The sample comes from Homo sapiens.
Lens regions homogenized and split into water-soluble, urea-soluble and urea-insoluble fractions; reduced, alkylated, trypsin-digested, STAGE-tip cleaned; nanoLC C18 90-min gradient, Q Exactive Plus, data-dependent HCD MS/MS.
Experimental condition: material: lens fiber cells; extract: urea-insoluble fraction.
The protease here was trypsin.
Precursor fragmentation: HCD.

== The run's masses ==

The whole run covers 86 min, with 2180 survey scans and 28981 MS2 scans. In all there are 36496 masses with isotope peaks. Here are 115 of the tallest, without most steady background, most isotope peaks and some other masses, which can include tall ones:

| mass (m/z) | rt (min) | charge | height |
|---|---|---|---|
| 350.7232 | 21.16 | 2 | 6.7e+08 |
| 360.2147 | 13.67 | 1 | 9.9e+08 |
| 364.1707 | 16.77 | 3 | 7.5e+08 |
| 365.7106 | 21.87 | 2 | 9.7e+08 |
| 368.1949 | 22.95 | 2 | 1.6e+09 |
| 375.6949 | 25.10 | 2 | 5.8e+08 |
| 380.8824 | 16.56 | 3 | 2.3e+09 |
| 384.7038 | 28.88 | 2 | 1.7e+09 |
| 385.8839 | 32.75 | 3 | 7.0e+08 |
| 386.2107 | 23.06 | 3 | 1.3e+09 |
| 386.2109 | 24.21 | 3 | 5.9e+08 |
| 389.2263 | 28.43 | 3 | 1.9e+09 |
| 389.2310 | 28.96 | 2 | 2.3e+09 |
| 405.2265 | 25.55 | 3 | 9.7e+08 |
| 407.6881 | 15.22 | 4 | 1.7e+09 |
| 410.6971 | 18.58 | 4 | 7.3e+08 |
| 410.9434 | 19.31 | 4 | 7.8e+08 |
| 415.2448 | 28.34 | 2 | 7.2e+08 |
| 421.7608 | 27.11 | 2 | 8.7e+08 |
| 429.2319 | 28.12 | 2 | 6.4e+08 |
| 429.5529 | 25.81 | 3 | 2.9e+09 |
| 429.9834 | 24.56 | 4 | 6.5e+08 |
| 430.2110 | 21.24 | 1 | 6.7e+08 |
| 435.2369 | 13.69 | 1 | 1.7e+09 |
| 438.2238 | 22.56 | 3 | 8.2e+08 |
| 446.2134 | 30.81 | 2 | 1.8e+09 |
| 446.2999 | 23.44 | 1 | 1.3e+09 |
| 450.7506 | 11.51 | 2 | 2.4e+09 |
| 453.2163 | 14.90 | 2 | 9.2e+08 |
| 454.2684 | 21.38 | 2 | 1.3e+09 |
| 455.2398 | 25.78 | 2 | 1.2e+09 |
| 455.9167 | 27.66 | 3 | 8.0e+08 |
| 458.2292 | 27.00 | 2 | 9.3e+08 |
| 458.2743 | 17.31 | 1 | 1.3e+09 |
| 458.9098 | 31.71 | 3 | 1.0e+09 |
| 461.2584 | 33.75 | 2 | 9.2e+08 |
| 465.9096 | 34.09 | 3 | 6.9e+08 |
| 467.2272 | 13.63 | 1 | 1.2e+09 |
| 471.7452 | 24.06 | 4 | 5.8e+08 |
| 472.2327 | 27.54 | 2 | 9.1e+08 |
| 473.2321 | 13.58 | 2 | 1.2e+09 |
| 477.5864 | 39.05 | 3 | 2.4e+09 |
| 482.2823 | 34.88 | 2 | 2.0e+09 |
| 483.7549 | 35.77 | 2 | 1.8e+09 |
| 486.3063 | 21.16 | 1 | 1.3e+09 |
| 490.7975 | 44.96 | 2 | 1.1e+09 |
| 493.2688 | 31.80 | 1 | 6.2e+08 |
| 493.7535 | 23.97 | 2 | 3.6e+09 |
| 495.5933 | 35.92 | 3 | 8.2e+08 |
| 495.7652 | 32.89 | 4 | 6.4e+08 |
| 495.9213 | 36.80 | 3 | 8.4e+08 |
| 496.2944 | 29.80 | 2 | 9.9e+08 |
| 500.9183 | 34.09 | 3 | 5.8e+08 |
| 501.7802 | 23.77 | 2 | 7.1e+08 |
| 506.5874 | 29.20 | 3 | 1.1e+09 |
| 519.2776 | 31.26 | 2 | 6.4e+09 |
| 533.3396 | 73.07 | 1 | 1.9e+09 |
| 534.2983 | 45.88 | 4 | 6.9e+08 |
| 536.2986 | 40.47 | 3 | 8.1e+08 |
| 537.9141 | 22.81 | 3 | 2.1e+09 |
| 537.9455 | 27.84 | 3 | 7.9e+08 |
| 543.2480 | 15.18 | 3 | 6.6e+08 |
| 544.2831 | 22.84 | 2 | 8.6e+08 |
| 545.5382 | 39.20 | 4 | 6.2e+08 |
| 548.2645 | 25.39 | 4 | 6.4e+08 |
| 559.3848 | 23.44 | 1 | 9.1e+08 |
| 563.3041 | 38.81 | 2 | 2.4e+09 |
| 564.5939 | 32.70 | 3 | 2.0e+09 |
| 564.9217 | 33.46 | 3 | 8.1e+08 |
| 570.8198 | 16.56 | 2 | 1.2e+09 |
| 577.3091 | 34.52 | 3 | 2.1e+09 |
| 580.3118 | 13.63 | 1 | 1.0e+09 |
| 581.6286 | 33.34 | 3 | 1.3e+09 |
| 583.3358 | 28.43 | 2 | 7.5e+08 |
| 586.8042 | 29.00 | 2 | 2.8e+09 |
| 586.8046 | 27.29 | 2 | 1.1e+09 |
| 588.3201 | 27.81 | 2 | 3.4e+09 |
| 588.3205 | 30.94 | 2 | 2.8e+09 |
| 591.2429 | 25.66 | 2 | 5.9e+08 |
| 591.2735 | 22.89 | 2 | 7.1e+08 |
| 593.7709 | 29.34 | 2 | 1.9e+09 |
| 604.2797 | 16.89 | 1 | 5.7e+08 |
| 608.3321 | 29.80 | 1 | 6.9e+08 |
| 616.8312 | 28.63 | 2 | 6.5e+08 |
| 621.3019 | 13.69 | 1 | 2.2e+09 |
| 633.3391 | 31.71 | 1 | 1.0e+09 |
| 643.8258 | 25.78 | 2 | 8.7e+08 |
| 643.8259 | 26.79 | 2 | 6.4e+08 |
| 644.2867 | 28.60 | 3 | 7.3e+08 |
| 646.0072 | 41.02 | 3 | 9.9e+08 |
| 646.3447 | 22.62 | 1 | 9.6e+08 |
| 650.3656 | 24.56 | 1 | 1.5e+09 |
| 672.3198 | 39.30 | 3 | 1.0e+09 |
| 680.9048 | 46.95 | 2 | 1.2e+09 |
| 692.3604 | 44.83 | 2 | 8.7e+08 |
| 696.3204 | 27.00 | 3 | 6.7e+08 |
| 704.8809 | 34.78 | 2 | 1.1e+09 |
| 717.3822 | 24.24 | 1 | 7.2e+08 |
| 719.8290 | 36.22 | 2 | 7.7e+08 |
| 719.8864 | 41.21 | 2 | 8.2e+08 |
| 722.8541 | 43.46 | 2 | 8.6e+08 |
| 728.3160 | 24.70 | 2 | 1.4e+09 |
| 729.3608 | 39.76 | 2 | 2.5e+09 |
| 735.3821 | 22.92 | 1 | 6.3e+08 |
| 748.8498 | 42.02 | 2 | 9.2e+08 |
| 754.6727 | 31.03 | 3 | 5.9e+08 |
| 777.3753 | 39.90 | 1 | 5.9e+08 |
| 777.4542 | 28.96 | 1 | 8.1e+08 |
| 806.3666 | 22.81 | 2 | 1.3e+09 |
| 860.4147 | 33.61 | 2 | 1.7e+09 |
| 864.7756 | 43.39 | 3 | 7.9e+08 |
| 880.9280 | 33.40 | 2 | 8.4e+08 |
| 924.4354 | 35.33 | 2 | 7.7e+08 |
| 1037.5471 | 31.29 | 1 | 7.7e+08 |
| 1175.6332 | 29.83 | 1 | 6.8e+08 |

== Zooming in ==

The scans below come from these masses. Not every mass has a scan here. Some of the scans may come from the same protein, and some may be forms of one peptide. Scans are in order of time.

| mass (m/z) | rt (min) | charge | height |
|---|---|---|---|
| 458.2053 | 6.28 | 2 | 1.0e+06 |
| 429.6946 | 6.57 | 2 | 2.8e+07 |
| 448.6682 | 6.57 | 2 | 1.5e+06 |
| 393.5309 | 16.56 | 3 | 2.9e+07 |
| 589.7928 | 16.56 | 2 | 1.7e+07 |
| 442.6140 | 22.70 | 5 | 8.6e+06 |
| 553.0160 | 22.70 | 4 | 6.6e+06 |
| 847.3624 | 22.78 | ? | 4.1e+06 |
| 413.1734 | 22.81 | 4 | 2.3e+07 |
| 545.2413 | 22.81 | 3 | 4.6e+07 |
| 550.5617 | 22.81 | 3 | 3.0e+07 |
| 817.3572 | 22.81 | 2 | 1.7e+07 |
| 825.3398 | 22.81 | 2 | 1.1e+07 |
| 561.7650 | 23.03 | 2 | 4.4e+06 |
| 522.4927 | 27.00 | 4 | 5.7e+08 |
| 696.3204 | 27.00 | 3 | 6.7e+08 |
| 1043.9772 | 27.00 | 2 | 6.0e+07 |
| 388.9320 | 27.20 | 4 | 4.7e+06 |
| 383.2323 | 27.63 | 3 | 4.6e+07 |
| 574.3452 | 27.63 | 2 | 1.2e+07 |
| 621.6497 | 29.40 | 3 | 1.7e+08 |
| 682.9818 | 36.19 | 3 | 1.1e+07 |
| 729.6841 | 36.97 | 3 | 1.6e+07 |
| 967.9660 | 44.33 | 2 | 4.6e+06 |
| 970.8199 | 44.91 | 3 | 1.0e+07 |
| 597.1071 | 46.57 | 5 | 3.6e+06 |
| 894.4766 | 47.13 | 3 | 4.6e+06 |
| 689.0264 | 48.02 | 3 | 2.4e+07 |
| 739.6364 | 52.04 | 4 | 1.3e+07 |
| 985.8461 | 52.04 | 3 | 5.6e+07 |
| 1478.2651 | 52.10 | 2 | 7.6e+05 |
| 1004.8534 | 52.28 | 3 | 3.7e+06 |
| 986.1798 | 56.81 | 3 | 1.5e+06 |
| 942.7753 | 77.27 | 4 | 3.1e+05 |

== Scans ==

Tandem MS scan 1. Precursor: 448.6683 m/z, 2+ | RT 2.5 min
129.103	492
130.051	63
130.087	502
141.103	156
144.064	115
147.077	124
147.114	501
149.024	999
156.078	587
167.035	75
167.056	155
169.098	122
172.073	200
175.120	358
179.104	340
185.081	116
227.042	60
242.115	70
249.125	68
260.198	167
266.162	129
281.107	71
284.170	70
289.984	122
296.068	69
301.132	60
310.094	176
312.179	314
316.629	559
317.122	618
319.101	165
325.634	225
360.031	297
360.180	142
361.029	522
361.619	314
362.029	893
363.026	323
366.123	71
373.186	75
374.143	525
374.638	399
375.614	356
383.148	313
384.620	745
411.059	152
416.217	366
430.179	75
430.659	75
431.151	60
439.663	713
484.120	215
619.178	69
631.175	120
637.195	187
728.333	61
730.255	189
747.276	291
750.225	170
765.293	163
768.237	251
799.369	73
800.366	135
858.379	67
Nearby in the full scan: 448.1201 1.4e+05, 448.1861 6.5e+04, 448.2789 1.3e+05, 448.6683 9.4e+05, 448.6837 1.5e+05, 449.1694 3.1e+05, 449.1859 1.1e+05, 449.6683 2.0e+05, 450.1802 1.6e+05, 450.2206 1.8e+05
Matched peaks:
y1 147.11
y2 284.17
y6 765.29
y6++ 383.15
b4 484.12
b6 750.23
b6++ 375.61
y1-H2O 129.10
y1-NH3 130.09
y2-H2O 266.16
y6-H2O 747.28
y6-H2O++ 374.14
y6-NH3++ 374.64
precursor-H2O++ 439.66
Peptide call: MDAQEHK + a calcium ion in place of two protons (+37.947 Da) (site open)
Probability correct: 90%
From: Beta-crystallin B1 (CRYBB1, P53674)

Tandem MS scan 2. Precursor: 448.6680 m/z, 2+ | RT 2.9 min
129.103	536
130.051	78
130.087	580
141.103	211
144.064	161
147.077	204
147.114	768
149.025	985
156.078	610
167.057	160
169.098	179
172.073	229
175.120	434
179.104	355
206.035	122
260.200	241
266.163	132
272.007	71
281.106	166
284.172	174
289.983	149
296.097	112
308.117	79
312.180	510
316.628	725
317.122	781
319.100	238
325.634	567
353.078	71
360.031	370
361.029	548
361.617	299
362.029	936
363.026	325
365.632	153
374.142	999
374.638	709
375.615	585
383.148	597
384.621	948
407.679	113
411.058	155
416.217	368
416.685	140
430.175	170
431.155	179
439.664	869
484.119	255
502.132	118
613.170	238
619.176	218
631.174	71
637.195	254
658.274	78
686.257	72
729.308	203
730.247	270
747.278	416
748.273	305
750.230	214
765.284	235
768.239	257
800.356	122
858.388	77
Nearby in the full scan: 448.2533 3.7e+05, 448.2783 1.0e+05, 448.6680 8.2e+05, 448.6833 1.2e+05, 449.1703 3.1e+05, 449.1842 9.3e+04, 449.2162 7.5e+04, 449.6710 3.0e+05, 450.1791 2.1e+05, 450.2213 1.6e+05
The same precursor as scan 1 and at about the same time. The peaks in common include scan 1's b4, b6, b6++, y1, y2, y6 and y6++.
Matched peaks:
y1 147.11
y2 284.17
y6 765.28
y6++ 383.15
b4 484.12
b5 613.17
b6 750.23
b6++ 375.62
y1-H2O 129.10
y1-NH3 130.09
y2-H2O 266.16
y6-H2O 747.28
y6-NH3 748.27
y6-H2O++ 374.14
y6-NH3++ 374.64
precursor-H2O++ 439.66
int. D[Cation:Ca]AQ 353.08
Peptide call: MDAQEHK with a calcium ion in place of two protons (+37.947 Da); the site is not settled
Probability correct: 90%
From: Beta-crystallin B1 (CRYBB1, P53674)

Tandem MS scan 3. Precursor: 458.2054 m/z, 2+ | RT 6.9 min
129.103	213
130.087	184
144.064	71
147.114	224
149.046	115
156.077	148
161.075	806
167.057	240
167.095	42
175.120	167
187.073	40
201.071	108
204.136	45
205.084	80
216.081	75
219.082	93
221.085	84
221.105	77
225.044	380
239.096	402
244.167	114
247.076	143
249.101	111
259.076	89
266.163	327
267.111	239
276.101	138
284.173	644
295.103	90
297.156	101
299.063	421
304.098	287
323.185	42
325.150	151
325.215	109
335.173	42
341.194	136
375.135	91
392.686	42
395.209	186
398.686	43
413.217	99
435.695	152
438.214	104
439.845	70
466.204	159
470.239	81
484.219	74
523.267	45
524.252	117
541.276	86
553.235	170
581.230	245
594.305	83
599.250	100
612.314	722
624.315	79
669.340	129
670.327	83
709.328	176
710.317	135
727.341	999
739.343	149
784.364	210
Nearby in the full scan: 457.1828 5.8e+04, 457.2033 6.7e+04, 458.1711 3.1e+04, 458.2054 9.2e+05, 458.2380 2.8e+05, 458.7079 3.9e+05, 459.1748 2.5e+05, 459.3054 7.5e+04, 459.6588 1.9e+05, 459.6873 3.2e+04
Matched peaks: nothing assigned
Peptide call: unknown

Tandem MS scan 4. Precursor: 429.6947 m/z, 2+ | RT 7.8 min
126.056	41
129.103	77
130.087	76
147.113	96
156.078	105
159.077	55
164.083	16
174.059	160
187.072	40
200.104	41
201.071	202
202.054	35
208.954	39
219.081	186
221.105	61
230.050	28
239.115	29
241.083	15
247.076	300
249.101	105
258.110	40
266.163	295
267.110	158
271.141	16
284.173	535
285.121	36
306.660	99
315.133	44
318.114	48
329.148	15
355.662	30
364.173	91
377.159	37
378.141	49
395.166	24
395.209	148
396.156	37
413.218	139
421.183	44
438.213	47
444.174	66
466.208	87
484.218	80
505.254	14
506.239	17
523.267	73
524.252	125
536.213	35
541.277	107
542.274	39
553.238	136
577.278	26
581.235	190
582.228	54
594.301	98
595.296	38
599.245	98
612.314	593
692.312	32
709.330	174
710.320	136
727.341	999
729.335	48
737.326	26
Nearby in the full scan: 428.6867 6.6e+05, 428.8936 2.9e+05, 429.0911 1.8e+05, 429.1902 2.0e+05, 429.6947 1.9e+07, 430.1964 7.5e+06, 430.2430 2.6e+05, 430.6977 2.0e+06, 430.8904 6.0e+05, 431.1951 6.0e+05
Compared with scan 2, this peptide measures about 37.95 Da lighter. The peaks in common include that scan's y1 and y2. Shifted by that mass, divided by the ion's charge: scan 2's y6 to 727.34, y6++ to 364.17.
Matched peaks:
y1 147.11
y2 284.17
y3 413.22
y4 541.28
y4++ 271.14
y5 612.31
y5++ 306.66
y6 727.34
y6++ 364.17
b2 247.08
b3 318.11
y1-H2O 129.10
y1-NH3 130.09
y2-H2O 266.16
y3-H2O 395.21
y4-H2O 523.27
y4-NH3 524.25
y5-H2O 594.30
y6-H2O 709.33
y6-NH3 710.32
y6-NH3++ 355.66
a2 219.08
precursor-NH3++ 421.18
int. DA-CO 159.08
int. DA 187.07
int. AQ 200.10
int. EH-CO 239.12
int. EH-H2O 249.10
int. QE 258.11
int. EH 267.11
int. DAQ 315.13
int. AQE 329.15
int. DAQE 444.17
int. AQEH 466.21
Peptide call: MDAQEHK
Probability correct: 99%
From: Beta-crystallin B1 (CRYBB1, P53674)

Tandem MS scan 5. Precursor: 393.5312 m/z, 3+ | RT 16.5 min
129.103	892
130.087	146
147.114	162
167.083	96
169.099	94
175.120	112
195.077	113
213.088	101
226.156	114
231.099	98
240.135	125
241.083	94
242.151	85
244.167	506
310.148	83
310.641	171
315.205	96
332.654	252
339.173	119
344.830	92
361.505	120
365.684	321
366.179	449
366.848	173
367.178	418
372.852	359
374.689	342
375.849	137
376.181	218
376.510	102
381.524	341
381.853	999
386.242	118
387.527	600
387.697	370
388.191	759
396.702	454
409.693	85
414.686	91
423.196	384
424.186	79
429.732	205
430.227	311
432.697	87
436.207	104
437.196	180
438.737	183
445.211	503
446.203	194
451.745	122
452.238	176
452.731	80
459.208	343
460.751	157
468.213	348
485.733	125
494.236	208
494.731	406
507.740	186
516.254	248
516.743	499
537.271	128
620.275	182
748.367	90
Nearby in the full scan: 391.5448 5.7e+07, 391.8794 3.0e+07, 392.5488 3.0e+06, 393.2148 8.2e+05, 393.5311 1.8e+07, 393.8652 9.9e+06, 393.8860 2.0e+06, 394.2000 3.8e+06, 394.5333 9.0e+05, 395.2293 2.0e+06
Matched peaks: nothing assigned
Peptide call: unknown

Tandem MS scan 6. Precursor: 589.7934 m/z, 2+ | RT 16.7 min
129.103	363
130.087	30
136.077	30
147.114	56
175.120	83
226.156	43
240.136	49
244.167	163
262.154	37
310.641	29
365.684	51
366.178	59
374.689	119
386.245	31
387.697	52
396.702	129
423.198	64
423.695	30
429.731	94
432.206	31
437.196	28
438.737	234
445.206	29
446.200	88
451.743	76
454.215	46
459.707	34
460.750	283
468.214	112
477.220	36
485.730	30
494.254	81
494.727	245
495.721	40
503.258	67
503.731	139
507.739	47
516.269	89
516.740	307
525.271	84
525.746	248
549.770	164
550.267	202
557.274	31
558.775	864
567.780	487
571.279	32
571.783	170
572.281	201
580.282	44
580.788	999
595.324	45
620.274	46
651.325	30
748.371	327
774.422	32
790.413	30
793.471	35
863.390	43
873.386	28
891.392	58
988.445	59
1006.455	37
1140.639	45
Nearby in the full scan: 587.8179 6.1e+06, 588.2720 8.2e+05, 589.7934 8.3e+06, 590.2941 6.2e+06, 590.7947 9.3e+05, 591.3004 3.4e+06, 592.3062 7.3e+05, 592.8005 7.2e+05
Matched peaks: nothing assigned
Peptide call: unidentified

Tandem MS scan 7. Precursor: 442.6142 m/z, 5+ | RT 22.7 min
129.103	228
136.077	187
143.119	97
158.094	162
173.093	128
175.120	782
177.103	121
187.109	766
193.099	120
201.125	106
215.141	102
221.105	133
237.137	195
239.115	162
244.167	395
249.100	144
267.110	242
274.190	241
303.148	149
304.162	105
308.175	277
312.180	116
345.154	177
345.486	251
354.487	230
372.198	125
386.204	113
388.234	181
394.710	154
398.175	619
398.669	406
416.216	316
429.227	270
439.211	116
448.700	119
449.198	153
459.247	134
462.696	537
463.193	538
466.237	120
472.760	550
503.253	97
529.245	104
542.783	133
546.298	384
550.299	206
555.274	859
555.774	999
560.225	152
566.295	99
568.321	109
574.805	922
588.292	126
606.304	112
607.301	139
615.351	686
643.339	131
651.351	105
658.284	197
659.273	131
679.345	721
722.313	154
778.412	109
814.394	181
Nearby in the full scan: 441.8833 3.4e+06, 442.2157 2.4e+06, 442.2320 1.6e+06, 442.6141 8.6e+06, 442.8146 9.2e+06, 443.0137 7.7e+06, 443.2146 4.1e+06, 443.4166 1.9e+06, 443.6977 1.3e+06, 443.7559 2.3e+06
Matched peaks:
y1 175.12
y2 312.18
y3 459.25
y4 588.29
y6++ 416.22
y7++ 472.76
y8++ 546.30
y9++ 574.81
y10++ 643.34
y10+++ 429.23
b2 267.11
b6++ 398.18
b7++ 462.70
b8+++ 354.49
y1-NH3 158.09
y6-NH3 814.39
y9-NH3++ 566.30
b2-H2O 249.10
a2 239.12
precursor-NH3^5 439.21
b7++ 13C 463.19
Peptide call: HEERQDEHGFISREFHR
Probability correct: 99%
From: Alpha-crystallin B chain (CRYAB, P02511)

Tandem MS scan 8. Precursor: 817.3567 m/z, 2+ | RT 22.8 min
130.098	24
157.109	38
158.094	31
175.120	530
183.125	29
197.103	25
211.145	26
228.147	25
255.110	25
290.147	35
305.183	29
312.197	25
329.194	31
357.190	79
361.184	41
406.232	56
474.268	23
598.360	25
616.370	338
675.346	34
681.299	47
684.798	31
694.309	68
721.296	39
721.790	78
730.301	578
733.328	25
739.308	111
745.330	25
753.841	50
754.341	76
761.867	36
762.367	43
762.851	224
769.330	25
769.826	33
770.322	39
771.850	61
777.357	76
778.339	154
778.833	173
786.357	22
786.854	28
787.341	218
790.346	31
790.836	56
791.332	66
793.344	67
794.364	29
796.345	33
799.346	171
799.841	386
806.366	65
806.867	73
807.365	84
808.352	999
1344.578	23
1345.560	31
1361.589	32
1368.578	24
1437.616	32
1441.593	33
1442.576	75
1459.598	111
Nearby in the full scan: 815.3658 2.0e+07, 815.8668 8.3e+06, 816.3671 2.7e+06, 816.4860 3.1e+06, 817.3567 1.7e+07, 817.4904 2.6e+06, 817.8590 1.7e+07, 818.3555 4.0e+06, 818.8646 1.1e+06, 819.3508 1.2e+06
Matched peaks:
y1 175.12
y2 290.15
y3 361.18
y4 474.27
y6 675.35
y13++ 739.31
b2 228.15
b3 357.19
b7 799.35
b12 1344.58
b13 1459.60
b13++ 730.30
y1-H2O 157.11
y1-NH3 158.09
b13-H2O 1441.59
b13-NH3 1442.58
b13-H2O++ 721.30
b13-NH3++ 721.79
a3 329.19
precursor-H2O++ 808.35
Peptide call: RAEFSGEC[Carbamidomethyl]SNLADR + a sodium ion in place of a proton (+21.982 Da) (site open)
Probability correct: 90%
From: Beta-crystallin B1 (CRYBB1, P53674)

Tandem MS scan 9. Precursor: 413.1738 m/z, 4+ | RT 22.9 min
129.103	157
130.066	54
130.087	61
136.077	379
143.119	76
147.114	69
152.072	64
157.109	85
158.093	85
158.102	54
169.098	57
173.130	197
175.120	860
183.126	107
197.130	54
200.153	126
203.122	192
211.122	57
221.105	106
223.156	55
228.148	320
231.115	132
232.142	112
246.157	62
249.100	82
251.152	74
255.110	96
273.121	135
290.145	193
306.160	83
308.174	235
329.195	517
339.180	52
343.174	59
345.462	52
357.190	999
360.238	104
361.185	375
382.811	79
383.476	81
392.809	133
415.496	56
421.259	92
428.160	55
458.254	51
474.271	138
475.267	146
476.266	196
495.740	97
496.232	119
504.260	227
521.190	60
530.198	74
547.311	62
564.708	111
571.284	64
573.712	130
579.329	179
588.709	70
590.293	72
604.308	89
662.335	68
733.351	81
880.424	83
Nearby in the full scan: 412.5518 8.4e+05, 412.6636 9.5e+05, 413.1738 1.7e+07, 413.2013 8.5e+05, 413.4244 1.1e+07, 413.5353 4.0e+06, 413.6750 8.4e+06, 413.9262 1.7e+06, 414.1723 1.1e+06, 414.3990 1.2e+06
Relative to scan 8, this peptide measures about 15.97 Da heavier. The peaks in common include scan 8's b2, b3, y1, y2, y3 and y4.
Matched peaks:
y1 175.12
y2 290.15
y3 361.19
y4 474.27
y9++ 530.20
y10++ 573.71
b2 228.15
b3 357.19
b4 504.26
b10++ 588.71
y1-H2O 157.11
y1-NH3 158.09
y2-NH3 273.12
y3-H2O 343.17
y5-NH3 571.28
y9-H2O++ 521.19
y10-H2O++ 564.71
b2-NH3 211.12
b3-H2O 339.18
a2 200.15
a3 329.20
a4 476.27
Peptide call: RAEFSGEC[Carbamidomethyl]SNLADR with a calcium ion in place of two protons (+37.947 Da); the site is not settled
Probability correct: 90%
From: Beta-crystallin B1 (CRYBB1, P53674)

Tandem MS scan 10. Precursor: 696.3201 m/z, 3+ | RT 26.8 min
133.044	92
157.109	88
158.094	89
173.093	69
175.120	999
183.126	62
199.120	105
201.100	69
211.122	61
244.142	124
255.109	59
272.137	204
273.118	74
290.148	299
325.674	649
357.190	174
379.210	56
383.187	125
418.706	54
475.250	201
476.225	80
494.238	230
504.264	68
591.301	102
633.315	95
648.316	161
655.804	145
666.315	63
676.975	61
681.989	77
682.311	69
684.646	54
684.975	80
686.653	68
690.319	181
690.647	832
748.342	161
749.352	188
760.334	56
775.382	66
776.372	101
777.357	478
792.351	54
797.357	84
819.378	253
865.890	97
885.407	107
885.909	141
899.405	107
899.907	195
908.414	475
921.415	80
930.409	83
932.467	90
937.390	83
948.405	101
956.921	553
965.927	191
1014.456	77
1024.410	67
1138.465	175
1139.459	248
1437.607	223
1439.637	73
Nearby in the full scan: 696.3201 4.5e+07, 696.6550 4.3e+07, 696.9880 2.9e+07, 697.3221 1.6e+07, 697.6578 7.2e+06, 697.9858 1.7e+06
Against scan 9, this peptide measures about 437.27 Da heavier. The peaks in common include that scan's b3, b4, y1 and y2. Shifted by that mass, divided by the ion's charge: scan 9's y10++ to 792.35 (y14++ here).
Matched peaks:
y1 175.12
y2 290.15
y4 494.24
y5++ 325.67
y6++ 383.19
y7++ 418.71
y8++ 475.25
y11++ 655.80
y12 1439.64
y14++ 792.35
y15++ 865.89
y16++ 930.41
y17++ 965.93
b3 357.19
b4 504.26
b6 648.32
b7 777.36
b8 937.39
b10 1138.47
b13 1437.61
b14++ 797.36
b16++ 899.41
b17++ 956.92
y1-H2O 157.11
y1-NH3 158.09
y2-H2O 272.14
y2-NH3 273.12
y4-H2O 476.23
y5-NH3 633.32
y6-NH3 748.34
y7-NH3 819.38
y8-NH3 932.47
b2-NH3 211.12
b7-NH3 760.33
b17-NH3++ 948.41
precursor-H2O+++ 690.32
precursor-NH3+++ 690.65
Imm-C(cam) 133.04
b16++ 13C 899.91
b10 13C 1139.46
Peptide call: RAEFSGEC[Carbamidomethyl]SNLADRGFDR
Probability correct: 99%
From: Beta-crystallin B1 (CRYBB1, P53674)

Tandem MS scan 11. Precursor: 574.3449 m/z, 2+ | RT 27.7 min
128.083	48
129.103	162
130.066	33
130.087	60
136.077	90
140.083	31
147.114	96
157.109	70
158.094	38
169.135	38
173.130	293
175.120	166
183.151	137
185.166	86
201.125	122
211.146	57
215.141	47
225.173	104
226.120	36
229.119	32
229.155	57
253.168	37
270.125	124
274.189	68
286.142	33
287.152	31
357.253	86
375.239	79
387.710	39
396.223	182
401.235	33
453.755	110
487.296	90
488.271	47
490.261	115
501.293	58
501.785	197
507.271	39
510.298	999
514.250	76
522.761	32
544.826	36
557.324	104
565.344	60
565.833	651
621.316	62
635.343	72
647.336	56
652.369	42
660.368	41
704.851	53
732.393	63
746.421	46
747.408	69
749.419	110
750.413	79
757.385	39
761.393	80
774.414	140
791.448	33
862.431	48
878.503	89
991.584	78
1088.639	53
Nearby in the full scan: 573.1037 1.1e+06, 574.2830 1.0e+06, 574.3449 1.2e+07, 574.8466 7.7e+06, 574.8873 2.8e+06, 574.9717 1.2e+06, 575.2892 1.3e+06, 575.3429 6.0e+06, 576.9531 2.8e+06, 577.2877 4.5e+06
Matched peaks:
y1 147.11
y3 357.25
y7 878.50
y8 991.58
b3 401.24
b4 488.27
b5 635.34
b6 791.45
b6++ 396.22
b8++ 501.29
y1-H2O 129.10
y1-NH3 130.09
y8-H2O++ 487.30
b2-NH3 253.17
b6-NH3 774.41
b6-NH3++ 387.71
precursor-H2O++ 565.34
precursor-NH3++ 565.83
Peptide call: RLMSFRPIK
Probability correct: 99%
From: Beta-crystallin B1 (CRYBB1, P53674)

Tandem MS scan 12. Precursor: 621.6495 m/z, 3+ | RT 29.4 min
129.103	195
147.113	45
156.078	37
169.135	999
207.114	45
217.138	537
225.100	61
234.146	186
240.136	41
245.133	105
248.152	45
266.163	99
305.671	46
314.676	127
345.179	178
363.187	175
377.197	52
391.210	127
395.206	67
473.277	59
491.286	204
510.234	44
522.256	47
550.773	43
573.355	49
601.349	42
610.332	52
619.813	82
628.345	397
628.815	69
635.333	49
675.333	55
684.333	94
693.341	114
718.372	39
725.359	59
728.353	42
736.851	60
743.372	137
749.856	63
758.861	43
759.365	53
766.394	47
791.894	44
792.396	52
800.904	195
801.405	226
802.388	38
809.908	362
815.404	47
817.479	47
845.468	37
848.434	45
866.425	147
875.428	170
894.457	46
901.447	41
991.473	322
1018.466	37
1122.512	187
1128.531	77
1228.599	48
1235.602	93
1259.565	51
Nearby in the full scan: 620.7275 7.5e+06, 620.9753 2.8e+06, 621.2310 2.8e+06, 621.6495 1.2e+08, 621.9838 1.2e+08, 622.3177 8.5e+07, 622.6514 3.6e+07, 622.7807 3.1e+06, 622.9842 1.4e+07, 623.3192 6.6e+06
Matched peaks: nothing assigned
Peptide call: none found

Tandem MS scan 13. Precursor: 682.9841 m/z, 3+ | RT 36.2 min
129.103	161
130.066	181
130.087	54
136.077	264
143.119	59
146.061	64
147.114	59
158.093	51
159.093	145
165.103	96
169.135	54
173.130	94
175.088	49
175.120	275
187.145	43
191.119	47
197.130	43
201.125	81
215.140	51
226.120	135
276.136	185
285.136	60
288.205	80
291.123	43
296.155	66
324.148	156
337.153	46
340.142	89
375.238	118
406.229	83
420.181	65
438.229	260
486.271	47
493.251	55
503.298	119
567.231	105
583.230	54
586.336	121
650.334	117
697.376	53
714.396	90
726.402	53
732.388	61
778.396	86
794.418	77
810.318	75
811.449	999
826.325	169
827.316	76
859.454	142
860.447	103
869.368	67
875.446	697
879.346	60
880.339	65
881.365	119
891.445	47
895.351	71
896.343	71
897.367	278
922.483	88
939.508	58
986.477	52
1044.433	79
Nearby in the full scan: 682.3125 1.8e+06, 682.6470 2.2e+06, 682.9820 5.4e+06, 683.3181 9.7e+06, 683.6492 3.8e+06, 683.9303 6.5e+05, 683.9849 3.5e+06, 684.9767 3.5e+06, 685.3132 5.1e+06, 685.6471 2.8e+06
Matched peaks:
y1 175.12
y2 288.21
y3 375.24
y4 503.30
y5 650.33
y6 778.40
y7 875.45
y7++ 438.23
b2 324.15
b4 567.23
b6 826.33
b7 897.37
b8 1044.43
y1-NH3 158.09
y4-NH3 486.27
y5-CH4SO 586.34
y6-CH4SO 714.40
y7-CH4SO 811.45
y7-CH4SO++ 406.23
y8-CH4SO 939.51
y8-NH3 986.48
y8-H2O++ 493.25
b3-H2O 420.18
b7-NH3 880.34
a2 296.16
int. SL-CO 173.13
int. SL 201.13
int. QP 226.12
int. FQ 276.14
Imm-W 159.09
Peptide call: HWNEW[Oxidation]GAFQPQM[Oxidation]QSLR
Probability correct: 50%
Could also be: HW[Oxidation]NEWGAFQPQM[Oxidation]QSLR [10%]; H[Oxidation]WNEWGAFQPQM[Oxidation]QSLR [10%]
From: Beta-crystallin B1 (CRYBB1, P53674), if the peptide is right

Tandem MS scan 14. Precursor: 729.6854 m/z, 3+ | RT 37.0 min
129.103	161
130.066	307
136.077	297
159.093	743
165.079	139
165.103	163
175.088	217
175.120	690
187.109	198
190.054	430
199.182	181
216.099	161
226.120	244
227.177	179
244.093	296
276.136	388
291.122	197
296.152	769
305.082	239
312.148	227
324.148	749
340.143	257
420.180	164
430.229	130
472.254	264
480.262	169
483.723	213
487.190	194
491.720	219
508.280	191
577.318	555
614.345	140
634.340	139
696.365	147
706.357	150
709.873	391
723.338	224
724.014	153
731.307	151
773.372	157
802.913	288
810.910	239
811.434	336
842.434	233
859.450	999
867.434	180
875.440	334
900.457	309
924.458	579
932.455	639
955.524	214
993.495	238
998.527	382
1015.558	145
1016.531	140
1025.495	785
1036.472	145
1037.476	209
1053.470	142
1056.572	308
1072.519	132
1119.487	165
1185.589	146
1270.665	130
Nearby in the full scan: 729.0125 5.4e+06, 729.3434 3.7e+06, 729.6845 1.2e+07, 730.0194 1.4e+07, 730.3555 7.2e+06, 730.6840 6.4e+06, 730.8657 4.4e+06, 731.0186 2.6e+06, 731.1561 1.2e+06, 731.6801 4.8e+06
Matched peaks:
y1 175.12
y8 1015.56
y8++ 508.28
y12++ 709.87
y13++ 810.91
y14++ 875.44
y15++ 932.46
y16++ 1025.50
b2 324.15
y8-NH3 998.53
b3-H2O 420.18
a2 296.15
precursor-NH3+++ 724.01
int. GAF 276.14
Imm-W 159.09
Peptide call: HWNEW[Oxidation]GAFQPQMQSLRR
Probability correct: 30%
Could also be: HW[Oxidation]NEWGAFQPQMQSLRR [5%]
From: Beta-crystallin B1 (CRYBB1, P53674), if the peptide is right

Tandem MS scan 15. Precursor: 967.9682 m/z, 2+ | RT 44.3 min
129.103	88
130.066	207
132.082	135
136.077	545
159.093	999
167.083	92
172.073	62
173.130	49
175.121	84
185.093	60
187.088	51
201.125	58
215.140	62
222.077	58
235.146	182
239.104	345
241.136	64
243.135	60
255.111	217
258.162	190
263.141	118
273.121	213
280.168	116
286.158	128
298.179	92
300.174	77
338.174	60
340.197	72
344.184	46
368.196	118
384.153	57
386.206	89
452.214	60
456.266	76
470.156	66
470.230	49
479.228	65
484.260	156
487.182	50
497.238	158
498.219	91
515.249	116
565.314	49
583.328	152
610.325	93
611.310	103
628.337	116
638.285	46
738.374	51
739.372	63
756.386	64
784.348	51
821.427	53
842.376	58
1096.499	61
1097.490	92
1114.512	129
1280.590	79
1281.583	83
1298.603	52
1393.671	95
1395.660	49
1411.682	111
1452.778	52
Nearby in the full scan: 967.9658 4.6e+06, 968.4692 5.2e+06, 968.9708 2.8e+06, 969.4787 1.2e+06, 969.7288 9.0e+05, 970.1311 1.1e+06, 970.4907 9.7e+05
Matched peaks:
y2 239.10
y3 338.17
y7 821.43
b2 172.07
b3 273.12
b4 386.21
b5 515.25
b6 628.34
b11 1114.51
b13 1298.60
b14 1411.68
b3-H2O 255.11
b4-H2O 368.20
b5-H2O 497.24
b5-NH3 498.22
b6-H2O 610.33
b6-NH3 611.31
b7-NH3 739.37
b11-H2O 1096.50
b11-NH3 1097.49
b13-H2O 1280.59
b14-H2O 1393.67
int. PS-H2O 167.08
int. SL-CO 173.13
int. PS 185.09
int. SL 201.13
int. TI 215.14
int. VY-CO 235.15
int. IE 243.14
int. WV-CO 258.16
int. VY 263.14
int. PSL-H2O 280.17
int. WV 286.16
int. PSL 298.18
int. LW 300.17
int. TIE 344.18
int. PSLW 484.26
int. PSLWV 583.33
Imm-Y 136.08
Imm-W 159.09
b13-H2O 13C 1281.58
Peptide call: GNTIEIQGDDAPSLWVYG
Probability correct: 99%
From: Beta-crystallin B1 (CRYBB1, P53674)

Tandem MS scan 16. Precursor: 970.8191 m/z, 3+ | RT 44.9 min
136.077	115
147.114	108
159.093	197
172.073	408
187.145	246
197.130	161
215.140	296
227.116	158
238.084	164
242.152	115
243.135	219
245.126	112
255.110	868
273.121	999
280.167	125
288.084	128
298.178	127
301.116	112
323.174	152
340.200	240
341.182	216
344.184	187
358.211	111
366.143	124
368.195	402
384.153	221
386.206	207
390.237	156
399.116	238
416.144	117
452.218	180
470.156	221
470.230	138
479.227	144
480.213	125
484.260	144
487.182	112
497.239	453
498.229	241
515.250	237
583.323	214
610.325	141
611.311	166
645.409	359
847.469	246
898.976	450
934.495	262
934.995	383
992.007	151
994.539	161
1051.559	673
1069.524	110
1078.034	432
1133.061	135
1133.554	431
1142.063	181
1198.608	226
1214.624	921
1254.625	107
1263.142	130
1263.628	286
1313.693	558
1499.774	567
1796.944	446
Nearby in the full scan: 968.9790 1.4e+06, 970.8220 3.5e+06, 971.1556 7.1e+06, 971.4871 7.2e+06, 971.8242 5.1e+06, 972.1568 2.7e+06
Against scan 15, this peptide measures about 975.51 Da heavier. Recurring here: scan 15's b2, b3, b4 and b5. Moved by the same mass: that scan's y2 to 1214.62 (y11 here), y3 to 1313.69 (y12 here), y7 to 1796.94 (y16 here).
Matched peaks:
y1 147.11
y4 390.24
y6 645.41
y8 847.47
y9 994.54
y10 1051.56
y11 1214.62
y12 1313.69
y13 1499.77
y16 1796.94
y16++ 898.98
y17++ 934.50
y18++ 992.01
y20++ 1078.03
y21++ 1142.06
y22++ 1198.61
b2 172.07
b3 273.12
b4 386.21
b5 515.25
y20-NH3++ 1069.52
y21-H2O++ 1133.06
y21-NH3++ 1133.55
b3-H2O 255.11
b4-H2O 368.20
b5-H2O 497.24
b6-H2O 610.33
b6-NH3 611.31
a3 245.13
a4 358.21
int. TI-CO 187.15
int. TI-H2O 197.13
int. TI 215.14
int. IQ 242.15
int. IE 243.14
int. PSL-H2O 280.17
int. GDD 288.08
int. PSL 298.18
int. QGD 301.12
int. TIE 344.18
int. QGDD 416.14
int. PSLW 484.26
Imm-Y 136.08
Imm-W 159.09
y17++ 13C 935.00
Peptide call: GNTIEIQGDDAPSLWVYGFSDRVGSVK
Probability correct: 99%
From: Beta-crystallin B1 (CRYBB1, P53674)

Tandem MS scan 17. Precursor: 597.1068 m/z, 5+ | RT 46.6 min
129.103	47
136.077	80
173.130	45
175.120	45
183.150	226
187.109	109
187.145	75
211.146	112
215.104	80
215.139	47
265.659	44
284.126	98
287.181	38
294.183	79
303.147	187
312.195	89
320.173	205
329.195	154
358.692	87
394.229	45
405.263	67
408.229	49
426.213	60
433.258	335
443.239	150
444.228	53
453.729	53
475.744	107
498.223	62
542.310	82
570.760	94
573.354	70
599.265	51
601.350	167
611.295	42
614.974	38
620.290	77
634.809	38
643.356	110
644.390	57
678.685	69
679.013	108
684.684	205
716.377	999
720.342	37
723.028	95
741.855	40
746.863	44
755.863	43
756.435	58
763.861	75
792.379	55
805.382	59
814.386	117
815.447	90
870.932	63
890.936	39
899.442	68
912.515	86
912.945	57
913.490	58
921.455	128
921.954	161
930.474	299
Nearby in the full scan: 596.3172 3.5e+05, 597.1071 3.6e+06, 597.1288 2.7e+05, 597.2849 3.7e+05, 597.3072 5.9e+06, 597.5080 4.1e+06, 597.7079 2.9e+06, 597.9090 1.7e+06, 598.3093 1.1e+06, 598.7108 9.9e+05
Matched peaks:
y1 175.12
y3 329.20
y4 443.24
y5 542.31
y6 643.36
y7 756.44
y12++ 620.29
y14++ 720.34
y15++ 763.86
y16++ 814.39
y17++ 870.93
y18++ 921.46
b2 320.17
b3 433.26
b4++ 265.66
b5 601.35
b6 716.38
b6++ 358.69
b7 815.45
b7++ 408.23
b8 930.47
y4-NH3 426.21
y16-H2O++ 805.38
y18-NH3++ 912.95
b2-NH3 303.15
a3 405.26
a5 573.35
int. IP-CO 183.15
int. DV-CO 187.11
int. LT-CO 187.15
int. IP 211.15
int. DV 215.10
int. LT 215.14
int. PAD 284.13
int. PLT-H2O 294.18
int. PLT 312.20
int. PADVD 498.22
Imm-Y 136.08
y18++ 13C 921.95
Peptide call: YRIPADVDPLTITSSLSSDGVLTVNGPR and a calcium ion in place of two protons (+37.947 Da), position not fixed by the fragments
Probability correct: 90%
From: Alpha-crystallin B chain (CRYAB, P02511)

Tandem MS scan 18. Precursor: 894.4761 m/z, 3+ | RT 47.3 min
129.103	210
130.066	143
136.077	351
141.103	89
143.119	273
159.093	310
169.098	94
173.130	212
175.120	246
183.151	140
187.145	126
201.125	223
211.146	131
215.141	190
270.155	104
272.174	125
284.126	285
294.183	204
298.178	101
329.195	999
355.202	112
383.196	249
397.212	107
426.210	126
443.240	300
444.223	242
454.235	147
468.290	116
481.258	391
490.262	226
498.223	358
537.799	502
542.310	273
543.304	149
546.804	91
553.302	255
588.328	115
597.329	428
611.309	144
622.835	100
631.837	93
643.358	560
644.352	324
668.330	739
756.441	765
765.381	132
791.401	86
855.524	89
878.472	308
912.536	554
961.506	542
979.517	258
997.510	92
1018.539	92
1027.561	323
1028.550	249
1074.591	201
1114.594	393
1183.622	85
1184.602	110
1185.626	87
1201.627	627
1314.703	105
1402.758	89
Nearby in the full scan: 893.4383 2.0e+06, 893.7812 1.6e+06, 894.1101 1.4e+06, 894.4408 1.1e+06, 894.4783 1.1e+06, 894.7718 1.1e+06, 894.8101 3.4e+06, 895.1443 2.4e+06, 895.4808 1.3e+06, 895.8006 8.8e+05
Matched peaks:
y1 175.12
y2 272.17
y3 329.20
y4 443.24
y5 542.31
y6 643.36
y7 756.44
y9 912.54
y10 1027.56
y11 1114.59
y12 1201.63
y13 1314.70
b2 211.15
b4 454.24
b5 553.30
b6 668.33
b7 765.38
b8 878.47
b9 979.52
y4-NH3 426.21
y12-H2O 1183.62
y12-NH3 1184.60
b9-H2O 961.51
b10-H2O 1074.59
a2 183.15
int. PA-CO 141.10
int. PA 169.10
int. SL-CO 173.13
int. LT-CO 187.15
int. SL 201.13
int. LT 215.14
Peptide call: IPAD[Carbamidomethyl]VDPLTITSSLSSDGVLTVNGPR
Probability correct: 50%
Could also be: [Carbamidomethyl]-IPADVDPLTITSSLSSDGVLTVNGPR [20%]
From: Alpha-crystallin B chain (CRYAB, P02511), if the peptide is right

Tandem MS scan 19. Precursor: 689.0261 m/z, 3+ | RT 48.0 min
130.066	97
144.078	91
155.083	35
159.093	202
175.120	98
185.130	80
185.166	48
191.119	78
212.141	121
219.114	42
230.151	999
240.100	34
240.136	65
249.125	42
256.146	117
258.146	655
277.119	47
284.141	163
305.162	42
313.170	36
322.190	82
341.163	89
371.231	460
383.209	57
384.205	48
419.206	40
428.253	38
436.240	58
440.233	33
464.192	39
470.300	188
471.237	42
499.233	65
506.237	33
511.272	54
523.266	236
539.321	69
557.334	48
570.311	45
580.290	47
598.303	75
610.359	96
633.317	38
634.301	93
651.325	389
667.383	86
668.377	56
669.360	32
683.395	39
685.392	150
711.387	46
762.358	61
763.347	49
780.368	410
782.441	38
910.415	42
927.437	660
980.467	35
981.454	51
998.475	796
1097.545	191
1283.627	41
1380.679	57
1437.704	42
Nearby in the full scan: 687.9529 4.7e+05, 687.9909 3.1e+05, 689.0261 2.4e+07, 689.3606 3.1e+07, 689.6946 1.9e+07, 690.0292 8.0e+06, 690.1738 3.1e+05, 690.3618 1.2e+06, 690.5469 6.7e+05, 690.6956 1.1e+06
Matched peaks:
y1 175.12
y2 322.19
y4 523.27
y5 651.33
y6 780.37
y7 927.44
y8 998.48
y9 1097.55
y10 1283.63
y11 1380.68
y12 1437.70
b2 258.15
b3 371.23
b4 470.30
b5 557.33
b7 685.39
b8 782.44
y2-NH3 305.16
y3-NH3 419.21
y4-NH3 506.24
y5-H2O 633.32
y5-NH3 634.30
y6-H2O 762.36
y6-NH3 763.35
y7-NH3 910.42
y8-H2O 980.47
y8-NH3 981.45
b2-H2O 240.14
b5-H2O 539.32
b6-H2O 610.36
b7-H2O 667.38
a2 230.15
int. GP 155.08
int. AF-CO 191.12
int. AF 219.11
int. FE-CO 249.13
int. PW-CO 256.15
int. FE 277.12
int. PW 284.14
int. GPW 341.16
int. PWV 383.21
int. GPWV 440.23
Imm-W 159.09
Peptide call: [Carbamidomethyl]-SIIVSAGPWVAFEQSNFR
Probability correct: 75%
From: Beta-crystallin B1 (CRYBB1, P53674), if the peptide is right

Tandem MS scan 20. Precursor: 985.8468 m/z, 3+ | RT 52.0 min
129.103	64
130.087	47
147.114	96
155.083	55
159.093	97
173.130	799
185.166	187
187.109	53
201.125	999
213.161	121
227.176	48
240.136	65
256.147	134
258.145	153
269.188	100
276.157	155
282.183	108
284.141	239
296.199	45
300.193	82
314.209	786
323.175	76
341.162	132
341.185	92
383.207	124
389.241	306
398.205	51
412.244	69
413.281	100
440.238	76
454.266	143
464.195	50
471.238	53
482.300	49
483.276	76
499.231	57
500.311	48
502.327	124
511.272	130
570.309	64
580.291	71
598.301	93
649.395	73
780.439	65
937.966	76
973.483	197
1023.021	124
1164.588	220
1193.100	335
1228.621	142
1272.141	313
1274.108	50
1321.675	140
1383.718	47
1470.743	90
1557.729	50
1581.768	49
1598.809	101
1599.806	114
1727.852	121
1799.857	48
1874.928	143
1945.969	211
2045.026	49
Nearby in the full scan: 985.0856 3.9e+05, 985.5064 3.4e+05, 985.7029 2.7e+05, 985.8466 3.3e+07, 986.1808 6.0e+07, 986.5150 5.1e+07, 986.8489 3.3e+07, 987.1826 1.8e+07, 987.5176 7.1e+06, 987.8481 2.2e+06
Matched peaks:
y1 147.11
y2 276.16
y3 389.24
y4 502.33
y5 649.40
y6 780.44
y11 1383.72
y12 1470.74
y13 1598.81
y14 1727.85
y15 1874.93
y15++ 937.97
y16 1945.97
y16++ 973.48
y17 2045.03
y17++ 1023.02
y19++ 1164.59
y20++ 1193.10
y21++ 1228.62
y22++ 1272.14
y23++ 1321.68
b2 201.13
b3 314.21
b4 413.28
b5 500.31
y1-H2O 129.10
y1-NH3 130.09
y2-H2O 258.15
y13-NH3 1581.77
b3-H2O 296.20
b5-H2O 482.30
a2 173.13
int. GP 155.08
int. IV-CO 185.17
int. VS 187.11
int. IV 213.16
int. II 227.18
int. PW-CO 256.15
int. IVS-H2O 282.18
int. PW 284.14
int. IVS 300.19
int. GPW 341.16
int. PWV 383.21
Imm-W 159.09
y13 13C 1599.81
Peptide call: SIIVSAGPWVAFEQSNFRGEMFILEK
Probability correct: 99%
From: Beta-crystallin B1 (CRYBB1, P53674)

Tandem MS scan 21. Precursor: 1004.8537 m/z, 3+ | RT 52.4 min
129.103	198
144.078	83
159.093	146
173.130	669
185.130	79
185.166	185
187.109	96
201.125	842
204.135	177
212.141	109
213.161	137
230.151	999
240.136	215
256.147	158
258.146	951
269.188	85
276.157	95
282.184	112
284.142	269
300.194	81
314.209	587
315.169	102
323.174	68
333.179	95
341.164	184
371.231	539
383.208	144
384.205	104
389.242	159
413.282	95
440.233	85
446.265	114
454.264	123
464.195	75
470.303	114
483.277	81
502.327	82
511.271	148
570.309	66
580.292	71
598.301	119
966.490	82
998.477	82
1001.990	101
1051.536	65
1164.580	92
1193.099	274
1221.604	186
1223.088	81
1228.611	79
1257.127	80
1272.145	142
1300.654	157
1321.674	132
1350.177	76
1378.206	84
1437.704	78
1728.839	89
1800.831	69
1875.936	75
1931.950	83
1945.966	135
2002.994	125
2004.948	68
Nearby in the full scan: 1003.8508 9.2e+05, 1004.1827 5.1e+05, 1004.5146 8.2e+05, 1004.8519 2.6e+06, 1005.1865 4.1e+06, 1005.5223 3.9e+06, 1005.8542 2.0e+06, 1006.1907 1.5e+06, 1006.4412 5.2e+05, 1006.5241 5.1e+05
Matched peaks:
y2 276.16
y3 389.24
y4 502.33
y8 966.49
y15 1931.95
y16 2002.99
y16++ 1001.99
y17++ 1051.54
y19++ 1193.10
y20++ 1221.60
y21++ 1257.13
y22++ 1300.65
y23++ 1350.18
b2 201.13
b3 314.21
b4 413.28
y1-H2O 129.10
y2-H2O 258.15
y3-H2O 371.23
a2 173.13
int. IV-CO 185.17
int. VS 187.11
int. IV 213.16
int. PW-CO 256.15
int. IVS-H2O 282.18
int. PW 284.14
int. IVS 300.19
int. VSAG 315.17
int. GPW 341.16
int. PWV 383.21
int. GPWV 440.23
Imm-W 159.09
Peptide call: SIIVSAGPWVAFE[Carbamidomethyl]QSNFRGEMFILEK
Probability correct: 40%
Could also be: SIIVSAGPWVAFEQSNFRGE[Carbamidomethyl]MFILEK [15%]; SIIVSAGPWVAFEQSNFRGEM[Carbamidomethyl]FILEK [10%]
From: Beta-crystallin B1 (CRYBB1, P53674), if the peptide is right

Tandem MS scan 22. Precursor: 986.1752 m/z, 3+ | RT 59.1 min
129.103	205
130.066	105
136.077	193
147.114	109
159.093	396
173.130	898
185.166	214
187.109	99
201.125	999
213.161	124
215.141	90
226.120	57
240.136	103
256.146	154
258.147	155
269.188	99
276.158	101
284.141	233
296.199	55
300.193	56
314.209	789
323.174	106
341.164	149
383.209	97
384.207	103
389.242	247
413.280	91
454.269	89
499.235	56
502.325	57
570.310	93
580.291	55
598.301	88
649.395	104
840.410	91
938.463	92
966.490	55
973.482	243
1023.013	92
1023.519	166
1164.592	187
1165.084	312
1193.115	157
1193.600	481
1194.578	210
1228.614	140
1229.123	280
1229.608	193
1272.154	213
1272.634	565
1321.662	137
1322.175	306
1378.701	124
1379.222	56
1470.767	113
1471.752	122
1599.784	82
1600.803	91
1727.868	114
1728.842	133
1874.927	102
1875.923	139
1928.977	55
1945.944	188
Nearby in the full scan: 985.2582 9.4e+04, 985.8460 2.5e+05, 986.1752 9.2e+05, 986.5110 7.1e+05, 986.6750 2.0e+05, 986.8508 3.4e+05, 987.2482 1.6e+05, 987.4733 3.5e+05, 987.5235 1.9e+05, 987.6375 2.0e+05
Compared with scan 20, the neutral mass is about 0.99 Da heavier. Recurring here: that scan's b2, b3, b4, y1, y2, y3, y4 and y5. Shifted by that mass, divided by the ion's charge: scan 20's y12 to 1471.75, y13 to 1599.78, y14 to 1728.84, y15 to 1875.92, y15++ to 938.46.
Matched peaks:
y1 147.11
y2 276.16
y3 389.24
y4 502.33
y5 649.40
y8 966.49
y12 1471.75
y13 1599.78
y14 1728.84
y15 1875.92
y15++ 938.46
y17++ 1023.52
y19++ 1165.08
y20++ 1193.60
y21++ 1229.12
y22++ 1272.63
y23++ 1322.18
y24++ 1378.70
b2 201.13
b3 314.21
b4 413.28
y1-H2O 129.10
y2-H2O 258.15
y2-NH3++ 130.07
b3-H2O 296.20
a2 173.13
int. IV-CO 185.17
int. VS 187.11
int. IV 213.16
int. AGP 226.12
int. PW-CO 256.15
int. PW 284.14
int. IVS 300.19
int. GPW 341.16
int. PWV 383.21
Imm-W 159.09
Peptide call: SIIVSAGPWVAFEQSN[Deamidated]FRGEMFILEK
Probability correct: 50%
Could also be: SIIVSAGPWVAFEQ[Deamidated]SNFRGEMFILEK [40%]
From: Beta-crystallin B1 (CRYBB1, P53674)

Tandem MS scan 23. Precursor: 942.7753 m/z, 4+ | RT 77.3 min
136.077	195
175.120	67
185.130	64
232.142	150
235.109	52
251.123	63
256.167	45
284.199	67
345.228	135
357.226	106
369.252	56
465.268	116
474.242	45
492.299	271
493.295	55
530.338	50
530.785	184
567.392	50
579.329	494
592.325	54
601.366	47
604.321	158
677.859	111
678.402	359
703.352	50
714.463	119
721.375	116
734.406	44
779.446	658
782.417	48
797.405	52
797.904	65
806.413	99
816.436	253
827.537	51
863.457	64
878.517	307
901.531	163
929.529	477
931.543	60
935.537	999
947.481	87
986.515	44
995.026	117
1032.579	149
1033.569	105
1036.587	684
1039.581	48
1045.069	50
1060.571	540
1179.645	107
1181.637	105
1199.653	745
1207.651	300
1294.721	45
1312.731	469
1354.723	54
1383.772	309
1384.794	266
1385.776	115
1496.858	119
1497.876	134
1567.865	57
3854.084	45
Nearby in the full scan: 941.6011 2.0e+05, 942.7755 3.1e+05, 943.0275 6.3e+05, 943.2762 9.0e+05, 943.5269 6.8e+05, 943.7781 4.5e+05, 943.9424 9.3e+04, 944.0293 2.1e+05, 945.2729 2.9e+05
Matched peaks:
y1 175.12
y2 232.14
y3 345.23
y4 492.30
y5 579.33
y6 678.40
y7 779.45
y8 878.52
y9 935.54
y10 1036.59
y11 1199.65
y12 1312.73
y13 1383.77
y14 1496.86
b3 357.23
b8 816.44
b9 929.53
b9++ 465.27
b10 1060.57
b10++ 530.79
b11 1207.65
b11++ 604.32
b12 1354.72
b12++ 677.86
b13++ 721.38
b18++ 995.03
y11-H2O 1181.64
y12-H2O 1294.72
y18-NH3++ 931.54
b15-H2O++ 806.41
b18-NH3++ 986.52
a9 901.53
a10 1032.58
a11 1179.65
int. LA 185.13
int. FS 235.11
int. ALA 256.17
int. VLA 284.20
int. LALA 369.25
Imm-Y 136.08
Peptide call: ISRPFSAGIMFFSSTLFVVLALAIYTGVTVSFLGR
Probability correct: 99%
From: Lens fiber membrane intrinsic protein (LIM2, P55344)

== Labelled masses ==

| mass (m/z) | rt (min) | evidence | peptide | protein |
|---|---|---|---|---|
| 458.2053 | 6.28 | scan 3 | unknown | - |
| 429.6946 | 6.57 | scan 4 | MDAQEHK | CRYBB1 |
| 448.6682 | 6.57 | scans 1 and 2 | MDAQEHK with a calcium ion in place of two protons (+37.947 Da); the site is not settled | CRYBB1 |
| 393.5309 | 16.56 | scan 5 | unknown | - |
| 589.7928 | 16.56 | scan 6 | unknown | - |
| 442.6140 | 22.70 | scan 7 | HEERQDEHGFISREFHR | CRYAB |
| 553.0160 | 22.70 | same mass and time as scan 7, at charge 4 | HEERQDEHGFISREFHR | CRYAB |
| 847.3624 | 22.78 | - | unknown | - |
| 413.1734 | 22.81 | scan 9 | RAEFSGEC[Carbamidomethyl]SNLADR with a calcium ion in place of two protons (+37.947 Da); the site is not settled | CRYBB1 |
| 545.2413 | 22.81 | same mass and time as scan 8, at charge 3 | RAEFSGEC[Carbamidomethyl]SNLADR plus a sodium ion in place of a proton (+21.982 Da), site not determined | CRYBB1 |
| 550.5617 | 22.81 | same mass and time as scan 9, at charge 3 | RAEFSGEC[Carbamidomethyl]SNLADR, carrying a calcium ion in place of two protons (+37.947 Da) at an undetermined site | CRYBB1 |
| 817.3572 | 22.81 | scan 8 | RAEFSGEC[Carbamidomethyl]SNLADR, carrying a sodium ion in place of a proton (+21.982 Da) at an undetermined site | CRYBB1 |
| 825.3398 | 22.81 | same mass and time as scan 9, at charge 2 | RAEFSGEC[Carbamidomethyl]SNLADR with a calcium ion in place of two protons (+37.947 Da) (unlocalised) | CRYBB1 |
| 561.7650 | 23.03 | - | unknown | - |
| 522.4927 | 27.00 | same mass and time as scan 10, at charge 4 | RAEFSGEC[Carbamidomethyl]SNLADRGFDR | CRYBB1 |
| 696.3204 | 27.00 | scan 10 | RAEFSGEC[Carbamidomethyl]SNLADRGFDR | CRYBB1 |
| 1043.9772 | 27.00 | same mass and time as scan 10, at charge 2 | RAEFSGEC[Carbamidomethyl]SNLADRGFDR | CRYBB1 |
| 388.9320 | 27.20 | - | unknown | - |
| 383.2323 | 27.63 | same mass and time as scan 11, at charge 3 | RLMSFRPIK | CRYBB1 |
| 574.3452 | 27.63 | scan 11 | RLMSFRPIK | CRYBB1 |
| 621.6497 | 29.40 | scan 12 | unknown | - |
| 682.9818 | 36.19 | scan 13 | HWNEW[Oxidation]GAFQPQM[Oxidation]QSLR (uncertain) | CRYBB1, if the peptide is right |
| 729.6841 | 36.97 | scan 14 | HWNEW[Oxidation]GAFQPQMQSLRR (only a guess) | CRYBB1, if the peptide is right |
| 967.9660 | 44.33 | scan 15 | GNTIEIQGDDAPSLWVYG | CRYBB1 |
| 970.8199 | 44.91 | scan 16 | GNTIEIQGDDAPSLWVYGFSDRVGSVK | CRYBB1 |
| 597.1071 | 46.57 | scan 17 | YRIPADVDPLTITSSLSSDGVLTVNGPR + a calcium ion in place of two protons (+37.947 Da) (site open) | CRYAB |
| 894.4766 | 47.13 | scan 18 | IPAD[Carbamidomethyl]VDPLTITSSLSSDGVLTVNGPR (only a guess) | CRYAB, if the peptide is right |
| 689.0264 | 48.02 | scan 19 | [Carbamidomethyl]-SIIVSAGPWVAFEQSNFR (uncertain) | CRYBB1, if the peptide is right |
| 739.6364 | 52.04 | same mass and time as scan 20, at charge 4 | SIIVSAGPWVAFEQSNFRGEMFILEK | CRYBB1 |
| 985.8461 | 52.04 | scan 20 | SIIVSAGPWVAFEQSNFRGEMFILEK | CRYBB1 |
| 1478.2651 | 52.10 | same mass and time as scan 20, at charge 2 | SIIVSAGPWVAFEQSNFRGEMFILEK | CRYBB1 |
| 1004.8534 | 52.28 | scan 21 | SIIVSAGPWVAFE[Carbamidomethyl]QSNFRGEMFILEK (only a guess) | CRYBB1, if the peptide is right |
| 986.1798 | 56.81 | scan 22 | SIIVSAGPWVAFEQSN[Deamidated]FRGEMFILEK (site uncertain) | CRYBB1 |
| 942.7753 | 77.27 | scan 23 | ISRPFSAGIMFFSSTLFVVLALAIYTGVTVSFLGR | LIM2 |

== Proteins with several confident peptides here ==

- Scans 1, 2, 4, 8, 9, 10, 11, 15, 16, 20 and 22: 7 peptides of Beta-crystallin B1 (CRYBB1, P53674). These scans cover residues 73-90, 93-118, 135-150 and 161-187 of its 252 residues. Scans 13, 14, 19 and 21 may belong here too.
- Scans 7 and 17: 2 peptides of Alpha-crystallin B chain (CRYAB, P02511). These scans cover residues 104-120 and 122-149 of its 175 residues. Scan 18 may belong here too.